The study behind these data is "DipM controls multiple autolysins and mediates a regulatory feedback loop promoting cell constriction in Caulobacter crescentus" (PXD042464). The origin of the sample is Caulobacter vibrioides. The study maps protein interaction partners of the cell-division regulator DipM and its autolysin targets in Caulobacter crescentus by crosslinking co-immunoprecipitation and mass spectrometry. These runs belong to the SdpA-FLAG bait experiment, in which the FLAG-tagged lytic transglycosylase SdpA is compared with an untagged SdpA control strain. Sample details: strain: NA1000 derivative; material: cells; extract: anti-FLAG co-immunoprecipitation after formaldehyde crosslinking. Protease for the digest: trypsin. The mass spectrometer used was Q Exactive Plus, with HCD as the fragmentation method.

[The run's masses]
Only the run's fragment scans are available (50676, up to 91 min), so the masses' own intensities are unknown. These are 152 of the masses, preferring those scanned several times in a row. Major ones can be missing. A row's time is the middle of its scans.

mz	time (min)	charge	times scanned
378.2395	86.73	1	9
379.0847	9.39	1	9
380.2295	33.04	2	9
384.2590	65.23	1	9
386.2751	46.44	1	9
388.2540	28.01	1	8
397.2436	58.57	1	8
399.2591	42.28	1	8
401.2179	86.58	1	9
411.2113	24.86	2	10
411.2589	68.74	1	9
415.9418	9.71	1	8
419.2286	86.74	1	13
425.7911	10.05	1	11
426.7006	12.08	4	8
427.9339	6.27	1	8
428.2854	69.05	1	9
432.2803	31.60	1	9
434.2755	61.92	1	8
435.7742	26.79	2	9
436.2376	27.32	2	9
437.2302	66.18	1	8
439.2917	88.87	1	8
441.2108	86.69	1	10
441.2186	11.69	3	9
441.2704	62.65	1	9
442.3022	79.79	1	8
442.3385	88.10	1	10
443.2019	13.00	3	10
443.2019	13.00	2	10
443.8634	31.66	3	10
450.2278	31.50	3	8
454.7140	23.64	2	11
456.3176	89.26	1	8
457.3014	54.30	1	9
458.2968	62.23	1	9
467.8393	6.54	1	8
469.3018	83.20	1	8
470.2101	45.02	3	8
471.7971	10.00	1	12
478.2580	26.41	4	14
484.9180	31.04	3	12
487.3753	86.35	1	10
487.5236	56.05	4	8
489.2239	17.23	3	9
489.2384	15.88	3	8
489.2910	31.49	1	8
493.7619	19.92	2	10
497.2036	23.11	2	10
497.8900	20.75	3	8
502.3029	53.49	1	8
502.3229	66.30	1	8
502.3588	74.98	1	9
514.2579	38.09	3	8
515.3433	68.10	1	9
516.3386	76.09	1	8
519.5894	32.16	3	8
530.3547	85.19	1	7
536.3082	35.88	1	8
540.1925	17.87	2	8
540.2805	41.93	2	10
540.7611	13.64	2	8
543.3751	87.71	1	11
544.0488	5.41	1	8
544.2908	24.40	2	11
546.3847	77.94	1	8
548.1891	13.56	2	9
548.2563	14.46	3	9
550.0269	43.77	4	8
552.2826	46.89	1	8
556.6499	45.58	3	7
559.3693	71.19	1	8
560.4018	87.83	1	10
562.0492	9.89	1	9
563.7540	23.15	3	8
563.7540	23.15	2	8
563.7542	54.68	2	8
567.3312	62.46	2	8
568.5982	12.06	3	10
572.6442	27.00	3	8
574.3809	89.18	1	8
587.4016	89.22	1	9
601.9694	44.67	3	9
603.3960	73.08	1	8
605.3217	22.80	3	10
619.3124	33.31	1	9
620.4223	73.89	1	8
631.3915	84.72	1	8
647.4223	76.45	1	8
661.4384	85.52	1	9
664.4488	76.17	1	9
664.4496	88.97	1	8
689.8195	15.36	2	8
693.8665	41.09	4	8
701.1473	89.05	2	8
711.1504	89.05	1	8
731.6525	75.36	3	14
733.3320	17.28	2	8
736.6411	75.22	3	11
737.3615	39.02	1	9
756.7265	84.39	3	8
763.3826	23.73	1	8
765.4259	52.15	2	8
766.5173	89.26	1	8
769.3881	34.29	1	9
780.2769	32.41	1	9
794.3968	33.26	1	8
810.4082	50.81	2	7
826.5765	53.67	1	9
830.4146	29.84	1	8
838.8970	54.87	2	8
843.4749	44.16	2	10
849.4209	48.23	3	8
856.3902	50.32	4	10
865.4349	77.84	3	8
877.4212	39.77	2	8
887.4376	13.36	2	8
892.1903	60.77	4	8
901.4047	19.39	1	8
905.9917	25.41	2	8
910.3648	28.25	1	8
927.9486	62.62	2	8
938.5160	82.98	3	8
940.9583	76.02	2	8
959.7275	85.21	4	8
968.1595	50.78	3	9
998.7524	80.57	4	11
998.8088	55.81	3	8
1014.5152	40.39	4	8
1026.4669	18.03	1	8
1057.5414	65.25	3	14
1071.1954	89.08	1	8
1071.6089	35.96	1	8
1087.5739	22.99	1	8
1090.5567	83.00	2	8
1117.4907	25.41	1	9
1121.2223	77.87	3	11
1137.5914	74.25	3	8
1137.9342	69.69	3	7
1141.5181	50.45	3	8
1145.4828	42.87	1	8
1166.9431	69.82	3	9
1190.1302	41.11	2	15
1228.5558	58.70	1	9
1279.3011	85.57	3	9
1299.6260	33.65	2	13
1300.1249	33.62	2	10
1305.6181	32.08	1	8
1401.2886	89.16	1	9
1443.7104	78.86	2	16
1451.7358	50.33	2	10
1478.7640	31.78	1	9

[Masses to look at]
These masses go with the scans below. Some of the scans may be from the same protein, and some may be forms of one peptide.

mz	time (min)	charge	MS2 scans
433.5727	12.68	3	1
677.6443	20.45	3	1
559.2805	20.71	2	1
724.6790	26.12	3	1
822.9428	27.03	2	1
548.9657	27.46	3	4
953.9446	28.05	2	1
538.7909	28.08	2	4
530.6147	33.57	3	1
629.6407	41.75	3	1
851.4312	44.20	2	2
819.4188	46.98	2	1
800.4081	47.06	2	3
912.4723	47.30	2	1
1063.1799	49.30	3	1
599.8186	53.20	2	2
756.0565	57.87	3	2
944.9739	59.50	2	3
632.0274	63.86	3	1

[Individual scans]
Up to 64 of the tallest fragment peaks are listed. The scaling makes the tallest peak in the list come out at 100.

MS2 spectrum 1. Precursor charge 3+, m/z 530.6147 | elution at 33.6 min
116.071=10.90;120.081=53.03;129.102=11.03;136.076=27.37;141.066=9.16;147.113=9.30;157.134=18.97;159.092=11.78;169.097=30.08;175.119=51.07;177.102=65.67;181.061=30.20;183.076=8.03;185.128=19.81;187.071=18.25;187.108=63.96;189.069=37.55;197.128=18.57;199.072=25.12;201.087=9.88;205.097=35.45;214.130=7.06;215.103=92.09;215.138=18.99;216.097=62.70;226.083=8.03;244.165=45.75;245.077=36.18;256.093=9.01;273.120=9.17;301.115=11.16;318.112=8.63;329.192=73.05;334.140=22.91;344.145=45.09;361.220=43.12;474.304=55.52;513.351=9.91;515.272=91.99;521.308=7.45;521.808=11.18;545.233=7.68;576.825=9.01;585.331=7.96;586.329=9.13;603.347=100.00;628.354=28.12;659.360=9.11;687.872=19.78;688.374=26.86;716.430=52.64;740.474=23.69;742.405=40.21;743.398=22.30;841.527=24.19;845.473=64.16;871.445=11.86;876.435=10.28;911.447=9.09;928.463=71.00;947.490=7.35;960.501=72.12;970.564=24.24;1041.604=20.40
Fragment assignments:
120.081,imm(F)
129.102,y1-H2O
147.113,y1
199.072,b2-NH3
216.097,b2
244.165,y2
256.093,b3-NH3
273.120,b3
334.140,internal-GFE
513.351,y4
521.308,y9++
576.825,y10-H2O++
659.360,y11++
687.872,y12++
688.374,y12++ isotope
740.474,y6
841.527,y7
970.564,y8
1041.604,y9
Potential peptides:
1) SQGFEAETNLRLPK - very high, 99%

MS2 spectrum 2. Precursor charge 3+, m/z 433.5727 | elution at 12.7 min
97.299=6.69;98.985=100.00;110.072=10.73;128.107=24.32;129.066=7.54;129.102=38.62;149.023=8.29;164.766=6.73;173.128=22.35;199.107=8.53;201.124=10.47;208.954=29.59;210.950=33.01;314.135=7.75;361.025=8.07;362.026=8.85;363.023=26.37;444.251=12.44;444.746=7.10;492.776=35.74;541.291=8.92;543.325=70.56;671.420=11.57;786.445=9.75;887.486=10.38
Fragment assignments:
173.128,a2
201.124,b2
314.135,internal-PTD
444.251,y8++
492.776,y9++
541.291,y10-NH3++
543.325,y5
671.420,y6
786.445,y7
887.486,y8
Potential peptides:
1) VTNPTDKPITGR - very high, 99%

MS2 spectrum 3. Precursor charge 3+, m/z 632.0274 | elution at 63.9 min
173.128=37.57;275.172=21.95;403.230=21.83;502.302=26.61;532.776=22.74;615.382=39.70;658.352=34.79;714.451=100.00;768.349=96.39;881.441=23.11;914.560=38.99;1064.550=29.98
Fragment assignments:
275.172,y3
403.230,y4
502.302,y5
615.382,y6
714.451,y7
768.349,b8
881.441,b9
914.560,y9
Potential peptides:
1) LPAANDADLVTVVLVQGAK - high, 90%

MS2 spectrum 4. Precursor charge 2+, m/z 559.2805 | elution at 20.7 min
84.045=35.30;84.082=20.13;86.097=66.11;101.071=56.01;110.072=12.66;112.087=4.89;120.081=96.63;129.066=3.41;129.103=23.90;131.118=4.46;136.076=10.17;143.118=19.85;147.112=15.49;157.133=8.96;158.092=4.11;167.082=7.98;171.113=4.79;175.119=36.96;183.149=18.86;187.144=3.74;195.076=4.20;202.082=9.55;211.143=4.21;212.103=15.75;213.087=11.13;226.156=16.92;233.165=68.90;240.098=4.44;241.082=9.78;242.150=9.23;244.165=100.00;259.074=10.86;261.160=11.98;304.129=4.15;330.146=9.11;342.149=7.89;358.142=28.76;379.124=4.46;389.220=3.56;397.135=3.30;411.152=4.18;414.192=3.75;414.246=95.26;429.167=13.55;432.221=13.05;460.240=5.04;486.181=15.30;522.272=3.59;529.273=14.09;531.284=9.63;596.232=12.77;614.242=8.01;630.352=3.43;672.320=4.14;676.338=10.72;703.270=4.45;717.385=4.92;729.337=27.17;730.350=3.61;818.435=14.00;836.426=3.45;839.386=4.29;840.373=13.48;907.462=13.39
Fragment assignments:
84.045,imm(Q-NH3)
84.082,imm(K-NH3)
86.097,imm(L/I)
101.071,imm(Q)
120.081,imm(F)
129.103,y1-H2O
147.112,y1
226.156,y2-H2O
233.165,a2
244.165,y2
261.160,b2
389.220,b3
460.240,y4
672.320,y6
729.337,y7
839.386,y8-H2O
840.373,y8-NH3
Potential peptides:
1) FLQGPDTDPK - very high, 99%

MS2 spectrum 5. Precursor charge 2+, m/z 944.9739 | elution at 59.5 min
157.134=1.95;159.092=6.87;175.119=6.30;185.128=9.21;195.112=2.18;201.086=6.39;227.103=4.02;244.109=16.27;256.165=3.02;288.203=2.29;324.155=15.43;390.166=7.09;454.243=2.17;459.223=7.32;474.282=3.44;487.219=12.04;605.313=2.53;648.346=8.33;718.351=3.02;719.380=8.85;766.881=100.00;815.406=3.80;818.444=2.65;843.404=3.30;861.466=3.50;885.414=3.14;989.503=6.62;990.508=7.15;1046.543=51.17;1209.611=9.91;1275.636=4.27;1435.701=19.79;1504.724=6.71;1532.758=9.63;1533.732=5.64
Fragment assignments:
159.092,imm(W)
175.119,y1
195.112,internal-PP
227.103,internal-PE
244.109,b2
324.155,internal-PPE
390.166,internal-PEY
454.243,b4
487.219,internal-PPEY
605.313,y11++
648.346,y6
718.351,y13++
719.380,y7
766.881,y14++
815.406,a7
818.444,y8
843.404,b7
1046.543,y10
1209.611,y11
1435.701,y13
1532.758,y14
Potential peptides:
1) WGLPPEYPMVAPAYAAR - very high, 99%

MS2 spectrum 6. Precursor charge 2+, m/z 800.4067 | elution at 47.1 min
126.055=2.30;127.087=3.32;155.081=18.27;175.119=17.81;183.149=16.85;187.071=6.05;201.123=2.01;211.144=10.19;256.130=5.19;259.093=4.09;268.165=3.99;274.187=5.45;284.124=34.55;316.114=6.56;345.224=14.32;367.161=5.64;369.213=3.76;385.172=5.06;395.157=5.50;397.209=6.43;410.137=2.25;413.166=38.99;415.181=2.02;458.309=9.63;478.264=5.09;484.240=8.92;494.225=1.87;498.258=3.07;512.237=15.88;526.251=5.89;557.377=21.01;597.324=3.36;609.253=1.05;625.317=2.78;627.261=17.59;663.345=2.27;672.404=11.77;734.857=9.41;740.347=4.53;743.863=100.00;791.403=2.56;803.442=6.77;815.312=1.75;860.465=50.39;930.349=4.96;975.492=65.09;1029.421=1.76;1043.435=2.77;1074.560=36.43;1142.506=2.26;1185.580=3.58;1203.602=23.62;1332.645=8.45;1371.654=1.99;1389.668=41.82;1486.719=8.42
Fragment assignments:
127.087,internal-PG-CO
155.081,internal-PG
175.119,y1
183.149,a2
187.071,internal-GE
211.144,b2
259.093,internal-EE
268.165,b3
274.187,y2
284.124,internal-PGE
316.114,internal-GEE
345.224,y3
369.213,a4
397.209,b4
413.166,internal-PGEE
415.181,internal-GEEV
458.309,y4
498.258,a5
512.237,internal-PGEEV
526.251,b5
557.377,y5
597.324,a6
625.317,b6
627.261,internal-PGEEVD
672.404,y6
734.857,y14-H2O++
740.347,b7
743.863,y14++
791.403,parent-H2O++
803.442,y7
860.465,y8
975.492,y9
1043.435,b10
1074.560,y10
1142.506,b11
1203.602,y11
1332.645,y12
1371.654,y13-H2O
1389.668,y13
1486.719,y14
Potential peptides:
1) IPGEEVDGMDVIAVR - very high, 99%

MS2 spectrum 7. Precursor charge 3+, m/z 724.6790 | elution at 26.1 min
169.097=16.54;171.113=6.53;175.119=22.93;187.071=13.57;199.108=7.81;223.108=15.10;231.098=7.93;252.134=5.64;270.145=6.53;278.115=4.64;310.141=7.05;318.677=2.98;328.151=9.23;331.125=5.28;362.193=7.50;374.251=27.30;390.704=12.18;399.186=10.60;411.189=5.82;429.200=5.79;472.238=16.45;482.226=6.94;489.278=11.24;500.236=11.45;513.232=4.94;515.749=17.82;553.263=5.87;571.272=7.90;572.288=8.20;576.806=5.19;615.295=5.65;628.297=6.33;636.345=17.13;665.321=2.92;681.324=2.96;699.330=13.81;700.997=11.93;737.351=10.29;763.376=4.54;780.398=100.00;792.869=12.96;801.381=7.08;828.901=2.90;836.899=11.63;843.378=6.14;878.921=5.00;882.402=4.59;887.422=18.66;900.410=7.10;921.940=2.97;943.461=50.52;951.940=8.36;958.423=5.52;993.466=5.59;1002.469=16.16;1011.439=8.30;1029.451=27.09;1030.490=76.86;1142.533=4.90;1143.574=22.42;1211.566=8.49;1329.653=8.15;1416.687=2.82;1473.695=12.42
Fragment assignments:
169.097,b2
171.113,internal-PT-CO
175.119,y1
187.071,internal-GE
199.108,internal-PT
231.098,internal-TE
252.134,b3-H2O
270.145,b3
310.141,internal-PTE-H2O
318.677,y5++
328.151,internal-PTE
331.125,internal-GSGE
362.193,y6++
374.251,y3
390.704,y7++
399.186,b4
429.200,internal-PTET
472.238,y8++
482.226,b5-H2O
489.278,y4
500.236,b5
515.749,y9++
553.263,b6-H2O
571.272,b6
572.288,y10++
628.297,y11-NH3++
636.345,y5
665.321,y12++
681.324,b7-H2O
699.330,b7
700.997,y20+++
737.351,y14++
763.376,y7-NH3
780.398,y7
792.869,y15-NH3++
801.381,y15++
836.899,y16++
843.378,b9
882.402,b10-H2O
887.422,y17++
900.410,b10
943.461,y8
951.940,y18++
993.466,y19-H2O++
1002.469,y19++
1011.439,b11-H2O
1029.451,b11
1030.490,y9
1142.533,b12
1143.574,y10
1329.653,y12
1416.687,y13
1473.695,y14
Potential peptides:
1) APTETAQGSGELSYGSFDAKR - very high, 98%

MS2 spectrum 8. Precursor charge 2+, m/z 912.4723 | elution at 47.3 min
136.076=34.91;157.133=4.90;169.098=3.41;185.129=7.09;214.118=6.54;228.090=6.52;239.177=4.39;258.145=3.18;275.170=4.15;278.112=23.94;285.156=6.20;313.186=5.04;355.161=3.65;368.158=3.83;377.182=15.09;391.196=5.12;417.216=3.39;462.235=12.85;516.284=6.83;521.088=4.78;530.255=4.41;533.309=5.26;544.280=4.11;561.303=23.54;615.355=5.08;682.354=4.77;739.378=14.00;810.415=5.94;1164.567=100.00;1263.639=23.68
Fragment assignments:
136.076,imm(Y)
157.133,a2
185.129,b2
214.118,internal-NV
258.145,y2-NH3
275.170,y2
278.112,internal-YN
313.186,internal-NVV
355.161,internal-PEQ
377.182,internal-YNV
391.196,internal-LYN
462.235,b4
533.309,a5
544.280,b5-NH3
561.303,b5
682.354,y5
739.378,y6
810.415,y7
1164.567,y10
1263.639,y11
Potential peptides:
1) ALYNVVPEQAGPYFQK - very high, 99%

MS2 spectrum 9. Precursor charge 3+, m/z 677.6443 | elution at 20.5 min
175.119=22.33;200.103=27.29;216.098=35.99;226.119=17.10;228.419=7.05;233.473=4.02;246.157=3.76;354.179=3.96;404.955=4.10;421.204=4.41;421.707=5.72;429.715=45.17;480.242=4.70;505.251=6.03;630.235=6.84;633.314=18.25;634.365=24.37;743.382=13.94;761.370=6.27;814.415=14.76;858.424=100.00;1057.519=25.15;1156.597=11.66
Fragment assignments:
175.119,y1
216.098,b2
226.119,internal-PQ
246.157,y2
354.179,internal-PQQ
421.204,y7-NH3++
429.715,y7++
480.242,y8++
505.251,y4
630.235,internal-PTSNDD
633.314,y5
761.370,y6
858.424,y7
Potential peptides:
1) SQNPTSNDDLTPQQQMAR - high, 90%

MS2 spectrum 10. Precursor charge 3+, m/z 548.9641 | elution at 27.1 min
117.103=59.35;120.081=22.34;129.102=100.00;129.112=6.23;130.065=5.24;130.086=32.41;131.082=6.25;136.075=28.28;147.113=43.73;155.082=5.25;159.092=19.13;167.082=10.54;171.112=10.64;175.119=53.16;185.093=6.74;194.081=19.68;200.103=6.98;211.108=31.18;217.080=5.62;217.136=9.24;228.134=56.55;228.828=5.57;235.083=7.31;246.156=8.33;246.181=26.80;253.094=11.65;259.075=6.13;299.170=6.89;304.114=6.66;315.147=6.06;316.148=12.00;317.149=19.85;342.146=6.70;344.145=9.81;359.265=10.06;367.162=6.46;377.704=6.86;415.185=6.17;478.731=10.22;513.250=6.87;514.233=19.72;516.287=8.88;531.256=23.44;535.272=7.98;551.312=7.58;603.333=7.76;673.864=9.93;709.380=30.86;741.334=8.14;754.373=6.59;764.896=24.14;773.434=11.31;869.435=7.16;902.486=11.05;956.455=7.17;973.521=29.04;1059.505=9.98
Fragment assignments:
129.102,y1-H2O
130.086,y1-NH3
147.113,y1
211.108,b2-NH3
228.134,b2
246.181,y2
299.170,b3
344.145,internal-VED
359.265,y3
415.185,internal-AVED
551.312,y10++
603.333,y5
673.864,y13++
709.380,y14++
764.896,y15-NH3++
773.434,y7
902.486,y8
973.521,y9
Potential peptides:
1) VQASGTKAEAVEDLVK - very high, 99%

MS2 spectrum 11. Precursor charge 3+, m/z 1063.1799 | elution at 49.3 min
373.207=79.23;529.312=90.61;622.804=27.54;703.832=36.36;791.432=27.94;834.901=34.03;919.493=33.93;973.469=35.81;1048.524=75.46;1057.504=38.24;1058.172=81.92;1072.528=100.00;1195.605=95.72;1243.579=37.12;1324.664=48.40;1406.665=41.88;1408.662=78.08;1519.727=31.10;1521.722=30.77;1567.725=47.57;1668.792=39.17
Fragment assignments:
373.207,y3
529.312,y4
703.832,b14++
791.432,y6
834.901,y13++
919.493,y7
973.469,b9
1048.524,y8
1057.504,parent-NH3+++
1072.528,b10
1195.605,y9
1243.579,b13
1324.664,y10
1406.665,b14
1519.727,b15
1567.725,y12
1668.792,y13
Potential peptides:
1) N[+0.9840]GTTLREEAVGGGYLTNEEFEQYVRPEK - moderate, 80%

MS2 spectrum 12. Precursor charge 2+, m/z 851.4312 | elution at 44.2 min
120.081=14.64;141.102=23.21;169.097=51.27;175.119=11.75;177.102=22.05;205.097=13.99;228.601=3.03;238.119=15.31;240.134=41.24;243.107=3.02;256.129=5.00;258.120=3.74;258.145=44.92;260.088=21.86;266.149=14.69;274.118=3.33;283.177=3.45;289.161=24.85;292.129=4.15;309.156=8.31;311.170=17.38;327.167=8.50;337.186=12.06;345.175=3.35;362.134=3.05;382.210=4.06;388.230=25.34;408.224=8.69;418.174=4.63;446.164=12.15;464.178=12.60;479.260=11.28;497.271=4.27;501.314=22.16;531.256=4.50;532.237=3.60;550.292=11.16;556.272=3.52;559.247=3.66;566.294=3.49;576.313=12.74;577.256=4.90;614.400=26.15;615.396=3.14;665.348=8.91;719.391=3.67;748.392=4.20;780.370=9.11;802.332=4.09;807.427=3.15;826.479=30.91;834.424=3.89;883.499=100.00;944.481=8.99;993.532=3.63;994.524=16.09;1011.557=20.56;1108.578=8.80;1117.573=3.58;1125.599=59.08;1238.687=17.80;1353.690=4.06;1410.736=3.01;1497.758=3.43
Fragment assignments:
120.081,imm(F)
175.119,y1
177.102,a2
205.097,b2
243.107,internal-NQ
260.088,internal-SGD
274.118,b3-H2O
289.161,y2
292.129,b3
388.230,y3
446.164,b5-H2O
464.178,b5
497.271,y9-H2O++
501.314,y4
559.247,b6-H2O
577.256,b6
614.400,y5
802.332,b8-NH3
826.479,y7
883.499,y8
994.524,y9-NH3
1011.557,y9
1108.578,y10-NH3
1125.599,y10
1238.687,y11
1410.736,y13
1497.758,y14
Potential peptides:
1) GFSGDINQGPDLLVNR - very high, 99%

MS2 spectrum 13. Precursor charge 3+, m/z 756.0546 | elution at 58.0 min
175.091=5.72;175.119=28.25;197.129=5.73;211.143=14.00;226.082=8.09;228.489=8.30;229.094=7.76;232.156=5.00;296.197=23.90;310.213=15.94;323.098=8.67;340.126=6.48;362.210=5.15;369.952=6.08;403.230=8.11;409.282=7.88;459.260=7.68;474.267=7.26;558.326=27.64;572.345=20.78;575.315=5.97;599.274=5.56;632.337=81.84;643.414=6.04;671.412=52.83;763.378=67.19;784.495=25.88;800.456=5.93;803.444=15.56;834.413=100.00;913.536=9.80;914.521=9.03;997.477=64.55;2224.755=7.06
Fragment assignments:
175.119,y1
197.129,internal-PV
211.143,b2
229.094,internal-NN
296.197,internal-PVV
310.213,b3
362.210,internal-VVY
403.230,y3
409.282,b4
459.260,internal-PVVY
474.267,y4
558.326,internal-PVVYV
572.345,b5
575.315,y5
632.337,y6
643.414,a6
671.412,b6
763.378,y7
784.495,b7
834.413,y8
913.536,b8
997.477,y9
Potential peptides:
1) LPVVYVIENNQYAMGTAVER - very high, 99%

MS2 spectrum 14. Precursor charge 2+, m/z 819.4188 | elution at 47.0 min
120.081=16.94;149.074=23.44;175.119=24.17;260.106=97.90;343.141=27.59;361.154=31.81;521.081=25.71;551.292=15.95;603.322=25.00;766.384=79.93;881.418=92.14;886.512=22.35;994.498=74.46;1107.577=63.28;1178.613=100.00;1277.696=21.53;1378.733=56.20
Fragment assignments:
175.119,y1
260.106,b2
343.141,b3-H2O
361.154,b3
603.322,y6
766.384,y7
881.418,y8
994.498,y9
1107.577,y10
1178.613,y11
1277.696,y12
1378.733,y13
Potential peptides:
1) MQTVALIDYGSGNLR - very high, 99%

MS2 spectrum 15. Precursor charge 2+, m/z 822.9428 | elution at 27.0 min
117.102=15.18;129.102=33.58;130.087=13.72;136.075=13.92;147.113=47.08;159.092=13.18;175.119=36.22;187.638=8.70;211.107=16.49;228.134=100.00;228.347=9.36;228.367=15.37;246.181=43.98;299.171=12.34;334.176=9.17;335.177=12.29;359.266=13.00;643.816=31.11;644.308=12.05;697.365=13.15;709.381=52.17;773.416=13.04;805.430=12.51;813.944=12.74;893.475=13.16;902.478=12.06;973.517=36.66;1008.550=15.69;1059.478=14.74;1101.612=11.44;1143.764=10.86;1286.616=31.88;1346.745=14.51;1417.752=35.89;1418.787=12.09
The same neutral mass as scan 10, in a different charge state and at about the same time. Shared peaks include that scan's b2, b3, y1, y2, y3, y8, y9 and y14++.
Fragment assignments:
129.102,y1-H2O
130.087,y1-NH3
147.113,y1
211.107,b2-NH3
228.134,b2
246.181,y2
299.171,b3
359.266,y3
643.816,b13++
709.381,y14++
773.416,y15++
813.944,parent-H2O++
902.478,y8
973.517,y9
1101.612,y10
1286.616,b13
1417.752,y14
Potential peptides:
1) VQASGTKAEAVEDLVK - very high, 99%

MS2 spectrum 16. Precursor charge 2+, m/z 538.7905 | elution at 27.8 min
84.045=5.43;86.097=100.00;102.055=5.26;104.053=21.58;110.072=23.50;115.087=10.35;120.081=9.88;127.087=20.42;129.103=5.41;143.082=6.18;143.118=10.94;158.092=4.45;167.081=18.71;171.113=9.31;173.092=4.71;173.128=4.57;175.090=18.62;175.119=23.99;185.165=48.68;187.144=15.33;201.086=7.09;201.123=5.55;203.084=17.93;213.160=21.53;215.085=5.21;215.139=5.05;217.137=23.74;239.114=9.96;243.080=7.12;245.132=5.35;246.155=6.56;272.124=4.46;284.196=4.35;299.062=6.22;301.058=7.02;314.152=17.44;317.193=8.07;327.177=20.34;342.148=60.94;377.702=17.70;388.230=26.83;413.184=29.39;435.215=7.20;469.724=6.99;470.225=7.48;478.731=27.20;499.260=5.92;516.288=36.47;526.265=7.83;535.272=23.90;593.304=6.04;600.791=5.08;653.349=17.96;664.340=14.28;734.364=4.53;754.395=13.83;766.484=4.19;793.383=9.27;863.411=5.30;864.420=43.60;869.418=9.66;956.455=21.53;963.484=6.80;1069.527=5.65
Fragment assignments:
84.045,imm(E-H2O)
86.097,imm(L/I)
102.055,imm(E)
120.081,imm(F)
158.092,y1-NH3
175.119,y1
185.165,a2
213.160,b2
246.155,y2
272.124,internal-AEA
284.196,b3
593.304,y5
664.340,y6
793.383,y7
864.420,y8
963.484,y9
Potential peptides:
1) IVAEAAEFAR - very high, 99%

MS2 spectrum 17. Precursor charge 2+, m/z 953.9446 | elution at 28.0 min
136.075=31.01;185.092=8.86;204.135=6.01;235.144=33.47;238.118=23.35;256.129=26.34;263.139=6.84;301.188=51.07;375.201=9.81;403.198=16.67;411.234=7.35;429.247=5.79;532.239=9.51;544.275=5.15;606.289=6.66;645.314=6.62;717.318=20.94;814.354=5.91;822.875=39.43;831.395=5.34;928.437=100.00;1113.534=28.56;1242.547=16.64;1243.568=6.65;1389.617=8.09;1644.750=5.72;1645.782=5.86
Fragment assignments:
136.075,imm(Y)
185.092,internal-PS
204.135,y2
235.144,a2
238.118,internal-PSA-H2O
256.129,internal-PSA
263.139,b2
301.188,y3
403.198,internal-PSAF
411.234,y4-H2O
429.247,y4
532.239,internal-PSAFE
544.275,y5
645.314,y6
814.354,y8-NH3
822.875,y16++
831.395,y8
928.437,y9
1113.534,y11
1242.547,y12
1389.617,y13
1644.750,y16
Potential peptides:
1) YVPSAFEGQPGETDQPGK - very high, 99%

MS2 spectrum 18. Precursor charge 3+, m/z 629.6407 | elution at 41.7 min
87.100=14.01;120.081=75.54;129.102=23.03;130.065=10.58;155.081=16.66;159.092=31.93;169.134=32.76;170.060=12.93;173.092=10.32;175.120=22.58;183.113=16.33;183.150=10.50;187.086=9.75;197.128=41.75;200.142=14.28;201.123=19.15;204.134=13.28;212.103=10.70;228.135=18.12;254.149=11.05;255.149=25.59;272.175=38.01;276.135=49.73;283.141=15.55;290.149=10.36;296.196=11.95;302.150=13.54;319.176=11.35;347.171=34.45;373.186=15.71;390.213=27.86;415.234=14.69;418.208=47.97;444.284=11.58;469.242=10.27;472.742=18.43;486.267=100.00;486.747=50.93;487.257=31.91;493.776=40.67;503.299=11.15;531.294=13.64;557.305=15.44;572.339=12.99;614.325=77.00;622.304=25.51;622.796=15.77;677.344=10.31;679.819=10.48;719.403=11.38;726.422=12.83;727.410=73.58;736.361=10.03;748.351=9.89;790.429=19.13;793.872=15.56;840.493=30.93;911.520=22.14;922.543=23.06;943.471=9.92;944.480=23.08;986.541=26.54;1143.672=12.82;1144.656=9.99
Fragment assignments:
159.092,imm(W)
175.120,y1
272.175,a2
486.747,y8++
622.304,y11++
679.819,y12++
736.361,y13++
793.872,y14++
Potential peptides:
1) WIDLDGVDSPNDDLRR at M+1 - high, 90%

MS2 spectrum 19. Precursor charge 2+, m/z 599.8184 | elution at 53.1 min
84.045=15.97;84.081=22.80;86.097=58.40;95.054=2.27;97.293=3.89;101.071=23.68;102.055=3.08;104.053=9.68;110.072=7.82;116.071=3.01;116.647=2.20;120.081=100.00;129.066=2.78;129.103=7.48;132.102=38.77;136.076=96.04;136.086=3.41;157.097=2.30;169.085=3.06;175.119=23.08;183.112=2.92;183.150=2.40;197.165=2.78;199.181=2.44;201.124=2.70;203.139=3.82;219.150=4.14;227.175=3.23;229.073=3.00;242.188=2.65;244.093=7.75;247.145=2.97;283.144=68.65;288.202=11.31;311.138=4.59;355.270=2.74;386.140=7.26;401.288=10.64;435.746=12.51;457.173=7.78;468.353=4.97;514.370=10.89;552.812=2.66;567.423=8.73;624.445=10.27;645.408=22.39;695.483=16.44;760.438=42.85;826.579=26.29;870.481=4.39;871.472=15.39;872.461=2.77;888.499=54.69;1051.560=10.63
Fragment assignments:
84.045,imm(Q-NH3)
86.097,imm(L/I)
101.071,imm(Q)
104.053,imm(M)
120.081,imm(F)
136.076,imm(Y)
175.119,y1
199.181,internal-LL-CO
227.175,internal-LL
244.093,internal-QD
283.144,a2
288.202,y2
311.138,b2
401.288,y3
435.746,y7-H2O++
514.370,y4
645.408,y5
760.438,y6
870.481,y7-H2O
871.472,y7-NH3
888.499,y7
1051.560,y8
Potential peptides:
1) FYQDMLLIR - very high, 99%

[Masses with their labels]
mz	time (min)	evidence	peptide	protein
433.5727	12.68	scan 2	VTNPTDKPITGR	ctaG
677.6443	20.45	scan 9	SQNPTSNDDLTPQQQMAR	ctaG
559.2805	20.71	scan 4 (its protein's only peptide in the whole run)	FLQGPDTDPK	lovK (rests on one peptide)
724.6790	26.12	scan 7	APTETAQGSGELSYGSFDAKR	TonB-dependent receptor (A0A0H3C7T0)
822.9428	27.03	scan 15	VQASGTKAEAVEDLVK	Conserved hypothetical secreted protein (A0A0H3CD68)
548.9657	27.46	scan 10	VQASGTKAEAVEDLVK	Conserved hypothetical secreted protein (A0A0H3CD68)
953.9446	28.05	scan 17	YVPSAFEGQPGETDQPGK	dTDP-glucose 4,6-dehydratase (A0A0H3C7C2)
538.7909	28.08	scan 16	IVAEAAEFAR	pdhA
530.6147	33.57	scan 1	SQGFEAETNLRLPK	TonB-dependent receptor (A0A0H3C7T0)
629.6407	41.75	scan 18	WIDLDGVDSPNDDLRR at M+1	dTDP-glucose 4,6-dehydratase (A0A0H3C7C2)
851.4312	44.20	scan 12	GFSGDINQGPDLLVNR	TonB-dependent receptor (A0A0H3C7T0)
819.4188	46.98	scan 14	MQTVALIDYGSGNLR	hisH
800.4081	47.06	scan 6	IPGEEVDGMDVIAVR	pdhA
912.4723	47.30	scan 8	ALYNVVPEQAGPYFQK	ctaG
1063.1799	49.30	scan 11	N[+0.9840]GTTLREEAVGGGYLTNEEFEQYVRPEK (uncertain)	fumC, if the peptide is right
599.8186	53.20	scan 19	FYQDMLLIR	pdhA
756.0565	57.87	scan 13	LPVVYVIENNQYAMGTAVER	pdhA
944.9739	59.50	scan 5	WGLPPEYPMVAPAYAAR	ROS/MUCR transcriptional regulator (A0A0H3C7B0)
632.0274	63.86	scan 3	LPAANDADLVTVVLVQGAK	Conserved hypothetical secreted protein (A0A0H3CD68)

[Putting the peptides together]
- Scans 1, 7 and 12: 3 peptides of TonB-dependent receptor (CCNA_01585, A0A0H3C7T0). These scans cover residues 104-119, 164-184 and 547-560 of its 693 residues.
- Scans 2, 8 and 9: 3 peptides of Cytochrome c oxidase assembly protein CtaG (ctaG, A0A0H3CBS6). These scans cover residues 2-19 and 110-137 of its 216 residues.
- Scans 3, 10 and 15: 2 peptides of Conserved hypothetical secreted protein (CCNA_03780, A0A0H3CD68). These scans cover residues 113-128 and 210-228 of its 244 residues.
- Scans 6, 13, 16 and 19: 4 peptides of Pyruvate dehydrogenase E1 component subunit alpha (pdhA, A0A0H3C8U6). These scans cover residues 31-39, 185-204, 220-234 and 314-323 of its 343 residues.
- Scans 17 and 18: 2 peptides of dTDP-glucose 4,6-dehydratase (CCNA_01439, A0A0H3C7C2). These scans cover residues 294-309 and 350-367 of its 466 residues.